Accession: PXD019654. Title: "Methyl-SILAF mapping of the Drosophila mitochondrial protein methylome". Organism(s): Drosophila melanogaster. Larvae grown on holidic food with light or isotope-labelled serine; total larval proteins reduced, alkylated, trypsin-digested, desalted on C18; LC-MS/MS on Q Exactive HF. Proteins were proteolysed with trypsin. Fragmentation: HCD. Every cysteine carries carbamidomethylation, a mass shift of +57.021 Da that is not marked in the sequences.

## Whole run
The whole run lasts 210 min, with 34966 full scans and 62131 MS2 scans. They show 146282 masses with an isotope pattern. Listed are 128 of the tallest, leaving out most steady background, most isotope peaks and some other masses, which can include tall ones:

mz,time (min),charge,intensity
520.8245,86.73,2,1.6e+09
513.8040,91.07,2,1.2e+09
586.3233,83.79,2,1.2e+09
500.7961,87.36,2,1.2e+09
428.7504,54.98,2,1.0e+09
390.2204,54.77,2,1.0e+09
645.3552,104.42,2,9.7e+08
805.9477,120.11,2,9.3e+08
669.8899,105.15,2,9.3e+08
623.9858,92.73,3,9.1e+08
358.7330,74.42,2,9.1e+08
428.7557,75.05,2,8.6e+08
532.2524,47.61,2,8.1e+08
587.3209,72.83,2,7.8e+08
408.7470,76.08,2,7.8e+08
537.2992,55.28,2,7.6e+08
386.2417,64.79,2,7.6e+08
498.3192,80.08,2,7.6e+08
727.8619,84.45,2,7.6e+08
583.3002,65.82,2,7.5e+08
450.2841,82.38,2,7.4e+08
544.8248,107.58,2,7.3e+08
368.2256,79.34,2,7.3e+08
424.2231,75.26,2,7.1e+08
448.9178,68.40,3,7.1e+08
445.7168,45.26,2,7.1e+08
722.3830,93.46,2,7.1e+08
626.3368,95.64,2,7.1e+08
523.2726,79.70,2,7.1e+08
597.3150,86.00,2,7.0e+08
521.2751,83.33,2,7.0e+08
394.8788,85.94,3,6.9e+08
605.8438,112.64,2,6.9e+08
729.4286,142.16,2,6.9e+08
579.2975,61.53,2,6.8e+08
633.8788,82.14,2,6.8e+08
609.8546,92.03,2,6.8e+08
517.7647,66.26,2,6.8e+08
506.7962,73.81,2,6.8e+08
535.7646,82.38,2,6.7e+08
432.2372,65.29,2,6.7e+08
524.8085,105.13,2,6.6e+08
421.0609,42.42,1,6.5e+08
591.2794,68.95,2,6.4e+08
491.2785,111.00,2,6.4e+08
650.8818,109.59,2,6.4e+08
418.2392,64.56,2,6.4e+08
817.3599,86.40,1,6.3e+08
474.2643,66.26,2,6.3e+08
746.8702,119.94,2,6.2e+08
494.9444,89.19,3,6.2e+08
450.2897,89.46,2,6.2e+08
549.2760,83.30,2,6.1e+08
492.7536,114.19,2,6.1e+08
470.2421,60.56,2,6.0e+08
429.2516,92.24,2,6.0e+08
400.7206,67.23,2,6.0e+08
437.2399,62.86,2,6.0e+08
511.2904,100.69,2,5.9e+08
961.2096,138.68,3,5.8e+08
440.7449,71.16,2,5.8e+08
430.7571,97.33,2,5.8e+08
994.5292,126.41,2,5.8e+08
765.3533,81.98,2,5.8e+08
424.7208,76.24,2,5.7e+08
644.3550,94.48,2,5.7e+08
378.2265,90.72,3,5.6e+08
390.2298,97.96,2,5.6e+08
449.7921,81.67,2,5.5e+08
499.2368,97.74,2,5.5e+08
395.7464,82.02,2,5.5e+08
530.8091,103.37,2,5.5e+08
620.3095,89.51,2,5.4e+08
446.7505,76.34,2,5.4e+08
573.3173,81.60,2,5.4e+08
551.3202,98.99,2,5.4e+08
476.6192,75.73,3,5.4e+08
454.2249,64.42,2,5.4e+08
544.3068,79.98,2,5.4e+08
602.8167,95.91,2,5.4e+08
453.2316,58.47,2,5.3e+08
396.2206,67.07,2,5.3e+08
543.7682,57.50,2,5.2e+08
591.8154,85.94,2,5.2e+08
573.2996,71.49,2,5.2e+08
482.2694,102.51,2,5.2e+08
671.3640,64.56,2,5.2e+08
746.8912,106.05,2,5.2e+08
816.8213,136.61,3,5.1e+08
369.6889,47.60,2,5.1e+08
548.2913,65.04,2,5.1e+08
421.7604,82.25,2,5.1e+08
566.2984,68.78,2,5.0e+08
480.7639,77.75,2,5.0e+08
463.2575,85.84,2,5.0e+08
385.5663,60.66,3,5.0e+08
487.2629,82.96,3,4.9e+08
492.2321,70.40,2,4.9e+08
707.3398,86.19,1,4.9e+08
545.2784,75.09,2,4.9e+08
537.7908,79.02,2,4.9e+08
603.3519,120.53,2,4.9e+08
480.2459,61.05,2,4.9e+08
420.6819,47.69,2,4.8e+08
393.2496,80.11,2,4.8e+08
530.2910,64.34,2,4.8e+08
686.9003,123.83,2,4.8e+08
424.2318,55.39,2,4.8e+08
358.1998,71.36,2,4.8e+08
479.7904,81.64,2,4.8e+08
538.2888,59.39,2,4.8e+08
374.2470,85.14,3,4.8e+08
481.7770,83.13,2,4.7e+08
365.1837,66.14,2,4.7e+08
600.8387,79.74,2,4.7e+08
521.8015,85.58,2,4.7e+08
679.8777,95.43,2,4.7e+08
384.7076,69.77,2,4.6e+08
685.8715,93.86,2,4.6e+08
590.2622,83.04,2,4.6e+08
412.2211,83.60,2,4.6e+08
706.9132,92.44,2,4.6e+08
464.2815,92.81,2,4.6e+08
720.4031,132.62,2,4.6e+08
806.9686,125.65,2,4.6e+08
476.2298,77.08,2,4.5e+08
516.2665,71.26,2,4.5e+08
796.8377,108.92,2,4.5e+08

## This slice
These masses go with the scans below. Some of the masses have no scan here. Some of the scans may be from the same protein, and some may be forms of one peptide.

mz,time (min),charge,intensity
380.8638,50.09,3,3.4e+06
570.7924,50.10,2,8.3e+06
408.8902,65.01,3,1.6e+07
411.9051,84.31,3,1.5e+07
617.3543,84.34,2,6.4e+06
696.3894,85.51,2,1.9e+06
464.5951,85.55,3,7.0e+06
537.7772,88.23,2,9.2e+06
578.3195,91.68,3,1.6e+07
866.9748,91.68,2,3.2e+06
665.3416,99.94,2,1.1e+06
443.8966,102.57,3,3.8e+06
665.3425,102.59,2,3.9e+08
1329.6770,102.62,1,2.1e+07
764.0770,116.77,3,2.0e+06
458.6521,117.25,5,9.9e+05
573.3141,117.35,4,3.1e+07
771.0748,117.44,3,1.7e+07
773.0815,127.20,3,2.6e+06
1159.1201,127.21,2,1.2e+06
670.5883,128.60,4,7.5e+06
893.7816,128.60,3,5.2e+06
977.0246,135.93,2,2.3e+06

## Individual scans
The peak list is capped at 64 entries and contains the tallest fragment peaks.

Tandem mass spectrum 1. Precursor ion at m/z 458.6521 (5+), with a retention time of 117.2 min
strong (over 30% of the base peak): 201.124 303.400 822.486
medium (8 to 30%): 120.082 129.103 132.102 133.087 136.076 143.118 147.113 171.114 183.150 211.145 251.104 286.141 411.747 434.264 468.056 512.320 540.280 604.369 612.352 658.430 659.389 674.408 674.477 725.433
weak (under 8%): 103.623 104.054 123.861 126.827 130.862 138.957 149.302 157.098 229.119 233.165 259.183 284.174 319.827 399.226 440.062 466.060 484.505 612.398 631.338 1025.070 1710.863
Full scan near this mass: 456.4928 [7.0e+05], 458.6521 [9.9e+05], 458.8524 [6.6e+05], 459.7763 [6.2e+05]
Top hit: DLGLASGVANASNSPIPLGSLAHK (strong)
Protein: 3-hydroxyisobutyrate dehydrogenase, mitochondrial (Hibadh, Q9V8M5)
Peak assignments: 822.486 is y8 | 201.124 is a2 | 612.352 is y6 | 286.141 is b3 | 129.103 is y1-H2O | 725.433 is y7 | 411.747 is y8(2+) | 147.113 is y1 | 229.119 is b2 | 284.174 is y2 | 399.226 is b4

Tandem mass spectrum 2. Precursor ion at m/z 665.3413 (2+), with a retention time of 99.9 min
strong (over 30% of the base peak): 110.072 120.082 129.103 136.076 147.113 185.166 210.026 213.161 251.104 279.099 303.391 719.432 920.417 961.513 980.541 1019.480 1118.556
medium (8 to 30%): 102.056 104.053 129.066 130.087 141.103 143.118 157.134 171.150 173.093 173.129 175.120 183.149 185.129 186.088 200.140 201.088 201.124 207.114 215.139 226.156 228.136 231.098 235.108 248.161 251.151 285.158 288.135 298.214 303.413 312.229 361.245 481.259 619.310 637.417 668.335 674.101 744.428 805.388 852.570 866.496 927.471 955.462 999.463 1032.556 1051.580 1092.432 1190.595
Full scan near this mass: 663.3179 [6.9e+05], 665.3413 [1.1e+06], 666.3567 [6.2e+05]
Top hit: DYAGGFSSALITK (very strong)
Protein: 3-hydroxyisobutyrate dehydrogenase, mitochondrial (Hibadh, Q9V8M5)
Peak assignments: 251.104 is a2 | 136.076 is imm. Y | 129.103 is y1-H2O | 120.082 is imm. F | 279.099 is b2 | 980.541 is y10 | 147.113 is y1 | 719.432 is y7 | 1051.580 is y11 | 298.214 is int ALI | 248.161 is y2 | 130.087 is y1-NH3 | 866.496 is y8 | 186.088 is int AGG | 361.245 is y3
Probably mixed in: VIVVDWDANATK/2 at m/z 665.86, with 213.161 is b2 | 312.229 is b3 | 619.310 is y6 | 805.388 is y7 | 920.417 is y8 | 1019.480 is y9 | 1118.556 is y10

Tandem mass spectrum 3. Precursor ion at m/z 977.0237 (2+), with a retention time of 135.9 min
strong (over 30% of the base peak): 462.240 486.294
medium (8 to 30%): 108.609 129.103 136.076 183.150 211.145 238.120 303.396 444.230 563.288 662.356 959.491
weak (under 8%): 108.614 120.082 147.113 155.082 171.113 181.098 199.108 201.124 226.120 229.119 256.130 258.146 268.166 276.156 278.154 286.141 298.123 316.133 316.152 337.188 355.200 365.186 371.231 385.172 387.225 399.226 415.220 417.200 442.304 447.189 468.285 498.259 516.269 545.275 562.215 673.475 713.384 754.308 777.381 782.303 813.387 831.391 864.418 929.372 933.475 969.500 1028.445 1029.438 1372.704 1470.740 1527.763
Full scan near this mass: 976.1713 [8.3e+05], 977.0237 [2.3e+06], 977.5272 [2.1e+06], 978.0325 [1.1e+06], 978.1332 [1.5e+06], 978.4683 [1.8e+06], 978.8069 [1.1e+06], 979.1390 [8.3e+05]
Relative to scan 1, this peptide measures about 336.19 Da lighter. Recurring here: that scan's b2, b3 and b4. Shifted by that mass: scan 1's y6 to 276.156 (y3 here), y8 to 486.294 (y5 here).
Top hit: DLGLASGVANASNSPIPLGSL (strong)
Protein: 3-hydroxyisobutyrate dehydrogenase, mitochondrial (Hibadh, Q9V8M5)
Peak assignments: 486.294 is y5 | 201.124 is a2 | 468.285 is y5-H2O | 258.146 is a3 | 286.141 is b3 | 969.500 is b11 | 713.384 is b8 | 399.226 is b4 | 371.231 is y4-H2O | 276.156 is y3 | 229.119 is b2

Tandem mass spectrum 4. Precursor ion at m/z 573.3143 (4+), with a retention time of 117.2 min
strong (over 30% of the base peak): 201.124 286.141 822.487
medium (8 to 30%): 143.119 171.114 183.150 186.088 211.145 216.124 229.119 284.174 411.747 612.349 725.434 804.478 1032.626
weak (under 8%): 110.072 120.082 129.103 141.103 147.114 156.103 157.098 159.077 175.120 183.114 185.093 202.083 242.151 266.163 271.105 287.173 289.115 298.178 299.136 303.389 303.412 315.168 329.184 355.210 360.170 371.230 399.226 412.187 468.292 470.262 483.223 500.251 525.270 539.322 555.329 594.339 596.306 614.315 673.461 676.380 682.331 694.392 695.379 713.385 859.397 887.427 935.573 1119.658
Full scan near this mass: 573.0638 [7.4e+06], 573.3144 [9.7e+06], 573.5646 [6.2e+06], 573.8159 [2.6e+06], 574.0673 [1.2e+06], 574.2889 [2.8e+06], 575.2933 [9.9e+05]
Top hit: DLGLASGVANASNSPIPLGSLAHK selected as M+1 (very strong)
Protein: 3-hydroxyisobutyrate dehydrogenase, mitochondrial (Hibadh, Q9V8M5)
Peak assignments: 822.487 is y8 | 201.124 is a2 | 286.141 is b3 | 229.119 is b2 | 612.349 is y6 | 183.150 is int PI-CO | 1032.626 is y10 | 411.747 is y8(2+) | 143.119 is int LG-CO | 171.114 is int LG | 211.145 is int PI | 186.088 is int AN | 725.434 is y7 | 284.174 is y2 | 804.478 is y8-H2O | 202.083 is int SN | 713.385 is b8 | 399.226 is b4 | 596.306 is b7-H2O | 129.103 is y1-H2O | 695.379 is b8-H2O | 614.315 is b7 | 242.151 is int GLA | 470.262 is b5 | 110.072 is imm. H | 355.210 is y3 | 594.339 is y6-H2O | 299.136 is int NSP | 1119.658 is y11 | 371.230 is a4 | 555.329 is y5 | 147.114 is y1 | 315.168 is int ASGV | 539.322 is int PLGSLA | 266.163 is y2-H2O | 289.115 is int SNS | 159.077 is int AS | 935.573 is y9 | 298.178 is int SPI | 157.098 is int GV | 329.184 is int GLAS | 185.093 is int SP | 271.105 is int SNS-H2O | 468.292 is y4

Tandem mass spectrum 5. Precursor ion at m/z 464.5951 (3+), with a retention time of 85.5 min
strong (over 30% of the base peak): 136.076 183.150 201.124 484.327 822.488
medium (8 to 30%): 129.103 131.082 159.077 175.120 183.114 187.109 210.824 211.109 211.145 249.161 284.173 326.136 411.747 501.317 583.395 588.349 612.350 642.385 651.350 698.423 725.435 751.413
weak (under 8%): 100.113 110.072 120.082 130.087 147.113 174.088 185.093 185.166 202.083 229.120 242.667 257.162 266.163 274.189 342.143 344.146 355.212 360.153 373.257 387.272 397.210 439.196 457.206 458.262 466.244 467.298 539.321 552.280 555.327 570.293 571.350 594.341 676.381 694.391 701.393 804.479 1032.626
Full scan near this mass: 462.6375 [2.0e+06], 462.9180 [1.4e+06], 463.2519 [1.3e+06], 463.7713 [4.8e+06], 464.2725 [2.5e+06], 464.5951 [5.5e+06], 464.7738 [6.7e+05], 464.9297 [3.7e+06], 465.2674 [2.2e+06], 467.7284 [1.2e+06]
Relative to scan 1, the neutral mass is about 897.46 Da lighter. Shared peaks include scan 1's y1, y2, y6, y7, y8 and y8(2+).
Top hit: ASNSPIPLGSLAHK (very strong)
Protein: 3-hydroxyisobutyrate dehydrogenase, mitochondrial (Hibadh, Q9V8M5)
Peak assignments: 822.488 is y8 | 612.350 is y6 | 411.747 is y8(2+) | 129.103 is y1-H2O | 131.082 is a2 | 725.435 is y7 | 159.077 is b2 | 284.173 is y2 | 110.072 is imm. H | 355.212 is y3 | 439.196 is b5-H2O | 360.153 is b4 | 457.206 is b5 | 147.113 is y1 | 552.280 is b6-H2O | 804.479 is y8-H2O | 570.293 is b6 | 1032.626 is y10 | 266.163 is y2-H2O | 539.321 is int PLGSLA | 342.143 is b4-H2O | 555.327 is y5 | 594.341 is y6-H2O | 130.087 is y1-NH3

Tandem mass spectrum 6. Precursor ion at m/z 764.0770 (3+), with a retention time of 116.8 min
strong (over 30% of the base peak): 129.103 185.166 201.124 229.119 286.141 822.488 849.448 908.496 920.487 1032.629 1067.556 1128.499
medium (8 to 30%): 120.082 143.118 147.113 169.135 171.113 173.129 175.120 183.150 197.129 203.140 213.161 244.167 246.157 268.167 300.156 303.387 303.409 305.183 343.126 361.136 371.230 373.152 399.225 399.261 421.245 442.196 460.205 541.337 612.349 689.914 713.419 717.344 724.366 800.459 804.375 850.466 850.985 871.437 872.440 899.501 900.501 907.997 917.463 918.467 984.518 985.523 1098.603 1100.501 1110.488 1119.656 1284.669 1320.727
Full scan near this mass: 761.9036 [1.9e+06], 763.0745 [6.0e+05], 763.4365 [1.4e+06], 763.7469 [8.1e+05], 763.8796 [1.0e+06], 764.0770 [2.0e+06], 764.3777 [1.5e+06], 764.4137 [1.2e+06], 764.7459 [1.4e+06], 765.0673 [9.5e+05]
Compared with scan 1, this peptide measures about 0.99 Da heavier. Recurring here: that scan's b2, b3, b4, y1, y6 and y8.
Top hit: DLGLASGVAN(+0.98)ASNSPIPLGSLAHK (moderate); else DLGLASGVANASN(+0.98)SPIPLGSLAHK (very weak)
Same sequence; the site is what is uncertain.
Protein: 3-hydroxyisobutyrate dehydrogenase, mitochondrial (Hibadh, Q9V8M5), if the peptide is right
Peak assignments, assuming the first: 286.141 is b3 | 822.488 is y8 | 201.124 is a2 | 129.103 is y1-H2O | 229.119 is b2 | 1032.629 is y10 | 268.167 is int PLG | 612.349 is y6 | 399.225 is b4 | 147.113 is y1 | 1320.727 is y13 | 1119.656 is y11 | 371.230 is a4

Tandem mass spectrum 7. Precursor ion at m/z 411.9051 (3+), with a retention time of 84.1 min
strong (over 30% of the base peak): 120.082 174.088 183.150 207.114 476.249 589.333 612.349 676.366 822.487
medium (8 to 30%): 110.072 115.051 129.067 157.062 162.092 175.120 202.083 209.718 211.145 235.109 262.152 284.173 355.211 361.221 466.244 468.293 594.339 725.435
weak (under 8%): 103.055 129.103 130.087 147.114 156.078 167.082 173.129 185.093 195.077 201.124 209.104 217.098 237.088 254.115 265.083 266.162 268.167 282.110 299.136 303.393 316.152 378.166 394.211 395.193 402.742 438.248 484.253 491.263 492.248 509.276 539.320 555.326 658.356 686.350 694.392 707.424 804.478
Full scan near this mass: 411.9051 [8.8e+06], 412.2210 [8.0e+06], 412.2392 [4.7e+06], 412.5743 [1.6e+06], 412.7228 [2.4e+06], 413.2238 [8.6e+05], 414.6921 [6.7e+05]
Against scan 5, the neutral mass is about 158.07 Da lighter. Recurring here: scan 5's y1, y2, y3, y5, y6, y7 and y8. Moved by the same mass: that scan's b4 to 202.083 (b2 here), b5 to 299.136 (b3 here).
Top hit: NSPIPLGSLAHK (very strong)
Protein: 3-hydroxyisobutyrate dehydrogenase, mitochondrial (Hibadh, Q9V8M5)
Peak assignments: 612.349 is y6 | 822.487 is y8 | 174.088 is a2 | 725.435 is y7 | 202.083 is b2 | 284.173 is y2 | 355.211 is y3 | 110.072 is imm. H | 594.339 is y6-H2O | 468.293 is y4 | 394.211 is b4-H2O | 266.162 is y2-H2O | 129.103 is y1-H2O | 804.478 is y8-H2O | 402.742 is y8-H2O(2+) | 147.114 is y1 | 555.326 is y5 | 299.136 is b3 | 130.087 is y1-NH3 | 491.263 is b5-H2O | 539.320 is int PLGSLA | 395.193 is b4-NH3 | 509.276 is b5 | 282.110 is b3-NH3 | 268.167 is int PLG | 492.248 is b5-NH3 | 707.424 is y7-H2O

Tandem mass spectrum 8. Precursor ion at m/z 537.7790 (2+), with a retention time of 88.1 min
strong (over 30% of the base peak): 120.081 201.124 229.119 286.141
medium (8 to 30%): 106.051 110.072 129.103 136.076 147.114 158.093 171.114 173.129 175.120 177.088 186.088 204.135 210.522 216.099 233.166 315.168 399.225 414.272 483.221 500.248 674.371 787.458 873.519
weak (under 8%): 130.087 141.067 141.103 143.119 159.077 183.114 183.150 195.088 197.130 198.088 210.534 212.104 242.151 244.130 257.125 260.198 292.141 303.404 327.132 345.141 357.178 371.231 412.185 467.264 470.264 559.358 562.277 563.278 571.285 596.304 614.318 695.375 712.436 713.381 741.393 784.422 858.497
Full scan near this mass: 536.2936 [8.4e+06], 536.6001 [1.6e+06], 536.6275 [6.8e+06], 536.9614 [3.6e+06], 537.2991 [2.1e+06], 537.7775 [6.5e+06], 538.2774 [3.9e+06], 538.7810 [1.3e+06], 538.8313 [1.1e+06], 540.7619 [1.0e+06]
Compared with scan 3, the neutral mass is about 878.49 Da lighter. The peaks in common include that scan's b2, b3, b4 and b8.
Top hit: DLGLASGVANAS (very strong)
Protein: 3-hydroxyisobutyrate dehydrogenase, mitochondrial (Hibadh, Q9V8M5)
Peak assignments: 201.124 is a2 | 286.141 is b3 | 229.119 is b2 | 106.051 is y1 | 177.088 is y2 | 315.168 is int ASGV | 500.248 is y6-H2O | 216.099 is int ASG | 399.225 is b4 | 371.231 is a4 | 713.381 is b8 | 244.130 is int SGV | 159.077 is y2-H2O | 470.264 is b5 | 596.304 is b7-H2O | 695.375 is b8-H2O | 614.318 is b7 | 242.151 is int GLA | 345.141 is y4-NH3 | 257.125 is int ANA | 784.422 is b9 | 198.088 is int ASG-H2O

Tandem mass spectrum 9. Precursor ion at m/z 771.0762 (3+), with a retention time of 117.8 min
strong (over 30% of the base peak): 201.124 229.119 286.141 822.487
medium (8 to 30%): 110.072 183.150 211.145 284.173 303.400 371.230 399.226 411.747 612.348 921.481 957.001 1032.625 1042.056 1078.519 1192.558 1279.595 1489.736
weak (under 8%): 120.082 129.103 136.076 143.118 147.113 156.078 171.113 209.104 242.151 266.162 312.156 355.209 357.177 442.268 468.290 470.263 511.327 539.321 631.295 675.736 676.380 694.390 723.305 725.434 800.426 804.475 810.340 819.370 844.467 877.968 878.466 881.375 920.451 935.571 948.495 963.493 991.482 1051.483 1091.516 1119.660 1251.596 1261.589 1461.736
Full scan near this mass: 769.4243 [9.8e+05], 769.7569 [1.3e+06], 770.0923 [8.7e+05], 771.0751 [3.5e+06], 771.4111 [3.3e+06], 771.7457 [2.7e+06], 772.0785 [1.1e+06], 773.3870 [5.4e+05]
Top hit: none found

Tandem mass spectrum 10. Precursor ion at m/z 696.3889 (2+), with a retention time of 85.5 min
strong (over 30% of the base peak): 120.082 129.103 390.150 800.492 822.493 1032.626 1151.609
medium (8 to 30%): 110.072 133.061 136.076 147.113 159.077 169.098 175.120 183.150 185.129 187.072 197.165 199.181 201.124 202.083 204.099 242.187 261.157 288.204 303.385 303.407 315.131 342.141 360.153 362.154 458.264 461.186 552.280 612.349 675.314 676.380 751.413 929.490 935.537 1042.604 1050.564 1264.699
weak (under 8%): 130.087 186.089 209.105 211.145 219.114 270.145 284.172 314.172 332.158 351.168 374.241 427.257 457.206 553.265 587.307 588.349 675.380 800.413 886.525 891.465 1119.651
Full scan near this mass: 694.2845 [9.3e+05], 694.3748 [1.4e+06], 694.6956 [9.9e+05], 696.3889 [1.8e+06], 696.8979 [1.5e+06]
The same neutral mass as scan 5, at another charge and at about the same time. Recurring here: scan 5's b2, b4, b5, y1, y2, y6, y8 and y10.
Top hit: ASNSPIPLGSLAHK (very strong)
Protein: 3-hydroxyisobutyrate dehydrogenase, mitochondrial (Hibadh, Q9V8M5)
Peak assignments: 822.493 is y8 | 129.103 is y1-H2O | 1032.626 is y10 | 360.153 is b4 | 147.113 is y1 | 110.072 is imm. H | 612.349 is y6 | 552.280 is b6-H2O | 159.077 is b2 | 342.141 is b4-H2O | 130.087 is y1-NH3 | 332.158 is a4 | 457.206 is b5 | 284.172 is y2 | 1119.651 is y11 | 553.265 is b6-NH3

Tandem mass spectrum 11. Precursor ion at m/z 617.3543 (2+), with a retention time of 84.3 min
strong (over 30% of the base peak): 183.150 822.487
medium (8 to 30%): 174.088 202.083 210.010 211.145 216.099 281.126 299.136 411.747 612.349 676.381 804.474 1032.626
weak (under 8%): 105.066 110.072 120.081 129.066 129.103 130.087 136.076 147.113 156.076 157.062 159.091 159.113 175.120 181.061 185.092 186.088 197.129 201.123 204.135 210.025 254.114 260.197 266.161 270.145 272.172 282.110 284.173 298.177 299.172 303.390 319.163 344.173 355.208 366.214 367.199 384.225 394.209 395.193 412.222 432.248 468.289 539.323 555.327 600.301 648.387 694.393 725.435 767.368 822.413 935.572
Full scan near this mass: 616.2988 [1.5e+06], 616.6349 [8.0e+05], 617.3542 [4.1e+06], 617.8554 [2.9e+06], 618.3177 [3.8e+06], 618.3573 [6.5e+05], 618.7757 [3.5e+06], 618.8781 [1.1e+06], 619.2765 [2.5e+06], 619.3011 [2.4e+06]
Same neutral mass as scan 7, in a different charge state and at about the same time. The peaks in common include that scan's b3, y1, y2, y3, y5, y6, y7 and y8.
Top hit: NSPIPLGSLAHK (very strong)
Protein: 3-hydroxyisobutyrate dehydrogenase, mitochondrial (Hibadh, Q9V8M5)
Peak assignments: 822.487 is y8 | 183.150 is int PI-CO | 211.145 is int PI | 411.747 is y8(2+) | 299.136 is b3 | 1032.626 is y10 | 174.088 is a2 | 281.126 is b3-H2O | 612.349 is y6 | 202.083 is b2 | 804.474 is y8-H2O | 129.103 is y1-H2O | 147.113 is y1 | 284.173 is y2 | 282.110 is b3-NH3 | 725.435 is y7 | 384.225 is a4 | 412.222 is b4 | 935.572 is y9 | 110.072 is imm. H | 130.087 is y1-NH3 | 298.177 is int SPI | 539.323 is int PLGSLA | 395.193 is b4-NH3 | 355.208 is y3 | 185.092 is int SP | 266.161 is y2-H2O | 394.209 is b4-H2O | 555.327 is y5 | 201.123 is int SL

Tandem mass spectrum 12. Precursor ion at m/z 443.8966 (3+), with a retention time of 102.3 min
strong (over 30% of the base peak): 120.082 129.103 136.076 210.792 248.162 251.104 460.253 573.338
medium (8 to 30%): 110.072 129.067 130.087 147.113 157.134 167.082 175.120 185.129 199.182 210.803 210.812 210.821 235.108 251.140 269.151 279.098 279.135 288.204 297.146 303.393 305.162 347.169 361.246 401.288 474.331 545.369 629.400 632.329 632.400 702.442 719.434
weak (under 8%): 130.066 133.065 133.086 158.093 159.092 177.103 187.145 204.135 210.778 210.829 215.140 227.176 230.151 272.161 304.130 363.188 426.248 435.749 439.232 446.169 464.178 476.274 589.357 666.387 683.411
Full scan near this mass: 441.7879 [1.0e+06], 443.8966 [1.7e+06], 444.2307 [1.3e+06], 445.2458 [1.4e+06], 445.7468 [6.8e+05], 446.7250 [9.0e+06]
The same neutral mass as scan 2, in a different charge state, but 2 min later. The peaks in common include scan 2's b2, y1, y2, y3 and y7.
Top hit: DYAGGFSSALITK (very strong)
Protein: 3-hydroxyisobutyrate dehydrogenase, mitochondrial (Hibadh, Q9V8M5)
Peak assignments: 120.082 is imm. F | 251.104 is a2 | 248.162 is y2 | 136.076 is imm. Y | 129.103 is y1-H2O | 632.400 is y6 | 719.434 is y7 | 157.134 is int AL-CO | 474.331 is y4 | 545.369 is y5 | 147.113 is y1 | 361.246 is y3 | 199.182 is int LI-CO | 279.098 is b2 | 130.087 is y1-NH3 | 129.067 is int AG | 185.129 is int AL | 235.108 is int YA | 272.161 is int SAL | 464.178 is b5 | 187.145 is int IT-CO | 227.176 is int LI | 215.140 is int IT | 230.151 is y2-H2O | 446.169 is b5-H2O

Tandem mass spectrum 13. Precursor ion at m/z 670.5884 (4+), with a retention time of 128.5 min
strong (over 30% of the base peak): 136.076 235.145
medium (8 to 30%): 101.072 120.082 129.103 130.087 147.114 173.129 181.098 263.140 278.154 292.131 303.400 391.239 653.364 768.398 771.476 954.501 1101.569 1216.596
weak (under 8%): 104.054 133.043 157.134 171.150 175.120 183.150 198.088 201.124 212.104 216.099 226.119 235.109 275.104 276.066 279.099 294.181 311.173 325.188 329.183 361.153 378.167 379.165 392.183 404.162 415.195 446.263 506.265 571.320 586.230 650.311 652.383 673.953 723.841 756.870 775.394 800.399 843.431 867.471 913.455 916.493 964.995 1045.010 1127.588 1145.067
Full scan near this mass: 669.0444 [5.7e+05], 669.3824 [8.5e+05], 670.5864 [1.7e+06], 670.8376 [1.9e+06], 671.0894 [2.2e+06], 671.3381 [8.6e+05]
Top hit: VYQSLCDKGLGNKDFSVVYDLMK (very strong)
Protein: 3-hydroxyisobutyrate dehydrogenase, mitochondrial (Hibadh, Q9V8M5)
Peak assignments: 136.076 is imm. Y | 235.145 is a2 | 129.103 is y1-H2O | 768.398 is y6 | 147.114 is y1 | 101.072 is imm. Q | 1101.569 is y9 | 954.501 is y8 | 278.154 is y2 | 1216.596 is y10 | 292.131 is int YQ | 173.129 is int SL-CO | 130.087 is y1-NH3 | 263.140 is b2 | 391.239 is y3 | 120.082 is imm. F | 867.471 is y7 | 506.265 is y4 | 378.167 is int VYD | 235.109 is int FS | 216.099 is int QS | 361.153 is int SLC | 133.043 is imm. C(cam) | 201.124 is int SL | 392.183 is int YDL | 104.054 is imm. M | 198.088 is int QS-H2O | 843.431 is y15(2+) | 1045.010 is y18(2+) | 279.099 is int YD | 379.165 is int YQS | 964.995 is y17(2+) | 404.162 is int CDK | 329.183 is int QSL | 311.173 is int QSL-H2O | 276.066 is int CD | 415.195 is int GNKD

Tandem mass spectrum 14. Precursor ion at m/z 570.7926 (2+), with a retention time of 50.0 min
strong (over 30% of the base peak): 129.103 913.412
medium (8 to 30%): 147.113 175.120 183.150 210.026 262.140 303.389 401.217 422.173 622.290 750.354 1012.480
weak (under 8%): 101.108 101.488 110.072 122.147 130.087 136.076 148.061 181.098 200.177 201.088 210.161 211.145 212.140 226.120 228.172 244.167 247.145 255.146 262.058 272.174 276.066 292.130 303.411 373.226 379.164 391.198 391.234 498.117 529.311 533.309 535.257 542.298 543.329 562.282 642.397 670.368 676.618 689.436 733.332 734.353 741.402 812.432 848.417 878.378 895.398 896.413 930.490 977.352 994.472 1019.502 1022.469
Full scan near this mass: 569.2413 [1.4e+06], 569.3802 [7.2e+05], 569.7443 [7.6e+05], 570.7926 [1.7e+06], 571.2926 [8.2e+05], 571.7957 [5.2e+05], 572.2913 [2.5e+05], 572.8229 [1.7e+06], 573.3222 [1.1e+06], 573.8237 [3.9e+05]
Top hit: KVYQSLCDK (very strong)
Protein: 3-hydroxyisobutyrate dehydrogenase, mitochondrial (Hibadh, Q9V8M5)
Peak assignments: 129.103 is y1-H2O | 913.412 is y7 | 1012.480 is y8 | 622.290 is y5 | 422.173 is y3 | 147.113 is y1 | 750.354 is y6 | 262.140 is y2 | 136.076 is imm. Y | 292.130 is int YQ | 228.172 is b2 | 211.145 is b2-NH3 | 210.161 is b2-H2O | 130.087 is y1-NH3 | 535.257 is y4 | 562.282 is prec-NH3(2+) | 994.472 is b8 | 101.108 is a1 | 379.164 is int YQS | 276.066 is int CD | 373.226 is b3-H2O | 200.177 is a2 | 391.198 is int VYQ | 895.398 is y7-H2O | 391.234 is b3

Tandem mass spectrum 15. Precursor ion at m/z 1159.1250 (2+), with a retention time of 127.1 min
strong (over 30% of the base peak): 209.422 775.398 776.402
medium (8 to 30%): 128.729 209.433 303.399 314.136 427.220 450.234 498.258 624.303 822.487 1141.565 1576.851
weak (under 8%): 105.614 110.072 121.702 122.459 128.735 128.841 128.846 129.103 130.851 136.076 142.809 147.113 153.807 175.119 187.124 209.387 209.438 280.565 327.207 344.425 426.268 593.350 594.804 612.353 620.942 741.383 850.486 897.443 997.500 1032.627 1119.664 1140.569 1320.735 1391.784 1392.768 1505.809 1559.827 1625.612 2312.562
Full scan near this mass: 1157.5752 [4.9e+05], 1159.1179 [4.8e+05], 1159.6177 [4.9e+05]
Compared with scan 1, this peptide measures about 28.01 Da heavier. Shared peaks include scan 1's y1, y6 and y8.
Top hit: (+27.99)-DLGLASGVANASNSPIPLGSLAHK (strong)
Protein: 3-hydroxyisobutyrate dehydrogenase, mitochondrial (Hibadh, Q9V8M5)
Peak assignments: 822.487 is y8 | 314.136 is b3 | 427.220 is b4 | 498.258 is b5 | 624.303 is b7-H2O | 1576.851 is y16 | 741.383 is b8 | 1505.809 is y15 | 997.500 is b11 | 1320.735 is y13 | 1032.627 is y10 | 612.353 is y6 | 129.103 is y1-H2O | 1391.784 is y14 | 110.072 is imm. H | 1559.827 is y16-NH3 | 1119.664 is y11 | 147.113 is y1

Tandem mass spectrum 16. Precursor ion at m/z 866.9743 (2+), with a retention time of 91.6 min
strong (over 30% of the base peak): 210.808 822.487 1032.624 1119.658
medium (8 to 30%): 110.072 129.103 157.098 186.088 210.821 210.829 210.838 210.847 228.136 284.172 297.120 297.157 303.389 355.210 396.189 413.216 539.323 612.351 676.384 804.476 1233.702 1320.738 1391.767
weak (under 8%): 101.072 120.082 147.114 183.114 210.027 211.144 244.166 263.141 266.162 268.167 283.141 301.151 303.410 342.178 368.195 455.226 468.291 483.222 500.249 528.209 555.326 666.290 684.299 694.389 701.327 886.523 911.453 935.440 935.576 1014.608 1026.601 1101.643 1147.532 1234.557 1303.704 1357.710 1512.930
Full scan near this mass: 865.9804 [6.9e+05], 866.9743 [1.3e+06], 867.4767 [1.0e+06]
Against scan 5, the neutral mass is about 341.17 Da heavier. The peaks in common include scan 5's y1, y2, y3, y5, y6, y8 and y10. Moved by the same mass: scan 5's b2 to 500.249 (b6 here), b4 to 701.327 (b8 here), b6 to 911.453 (b10 here).
Top hit: GVANASNSPIPLGSLAHK (very strong)
Protein: 3-hydroxyisobutyrate dehydrogenase, mitochondrial (Hibadh, Q9V8M5)
Peak assignments: 822.487 is y8 | 1032.624 is y10 | 1119.658 is y11 | 1320.738 is y13 | 129.103 is a2 | 1233.702 is y12 | 612.351 is y6 | 186.088 is int AN | 157.098 is b2 | 413.216 is b5 | 228.136 is b3 | 1391.767 is y14 | 396.189 is b5-NH3 | 284.172 is y2 | 355.210 is y3 | 110.072 is imm. H | 804.476 is y8-H2O | 539.323 is int PLGSLA | 211.144 is int PI | 701.327 is b8 | 935.576 is y9 | 555.326 is y5 | 468.291 is y4 | 342.178 is b4 | 483.222 is b6-NH3 | 1101.643 is y11-H2O | 147.114 is y1 | 684.299 is b8-NH3 | 500.249 is b6 | 1303.704 is y13-NH3 | 268.167 is int PLG | 1014.608 is y10-H2O | 911.453 is b10 | 266.162 is y2-H2O

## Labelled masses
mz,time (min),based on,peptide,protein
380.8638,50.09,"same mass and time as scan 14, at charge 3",KVYQSLCDK,Hibadh
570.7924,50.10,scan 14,KVYQSLCDK,Hibadh
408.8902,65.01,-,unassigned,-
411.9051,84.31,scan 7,NSPIPLGSLAHK,Hibadh
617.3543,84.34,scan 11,NSPIPLGSLAHK,Hibadh
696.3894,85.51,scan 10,ASNSPIPLGSLAHK,Hibadh
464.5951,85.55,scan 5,ASNSPIPLGSLAHK,Hibadh
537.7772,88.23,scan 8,DLGLASGVANAS,Hibadh
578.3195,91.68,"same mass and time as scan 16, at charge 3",GVANASNSPIPLGSLAHK,Hibadh
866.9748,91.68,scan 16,GVANASNSPIPLGSLAHK,Hibadh
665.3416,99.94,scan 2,DYAGGFSSALITK,Hibadh
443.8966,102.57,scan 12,DYAGGFSSALITK,Hibadh
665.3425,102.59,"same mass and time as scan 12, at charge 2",DYAGGFSSALITK,Hibadh
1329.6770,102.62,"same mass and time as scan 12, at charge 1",DYAGGFSSALITK,Hibadh
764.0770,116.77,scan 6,DLGLASGVAN(+0.98)ASNSPIPLGSLAHK (uncertain),"Hibadh, if the peptide is right"
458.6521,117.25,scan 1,DLGLASGVANASNSPIPLGSLAHK,Hibadh
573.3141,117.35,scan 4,DLGLASGVANASNSPIPLGSLAHK selected as M+1,Hibadh
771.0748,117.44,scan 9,unassigned,-
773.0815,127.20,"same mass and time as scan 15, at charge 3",(+27.99)-DLGLASGVANASNSPIPLGSLAHK,Hibadh
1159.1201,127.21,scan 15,(+27.99)-DLGLASGVANASNSPIPLGSLAHK,Hibadh
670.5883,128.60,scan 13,VYQSLCDKGLGNKDFSVVYDLMK,Hibadh
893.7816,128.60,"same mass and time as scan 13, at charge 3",VYQSLCDKGLGNKDFSVVYDLMK,Hibadh
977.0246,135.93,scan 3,DLGLASGVANASNSPIPLGSL,Hibadh

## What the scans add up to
- Scans 1, 2, 3, 4, 5, 7, 8, 10, 11, 12, 13, 14, 15 and 16: 9 peptides of 3-hydroxyisobutyrate dehydrogenase, mitochondrial (Hibadh, Q9V8M5). These scans cover residues 259-318 of its 324 residues. Scan 6 may belong here too.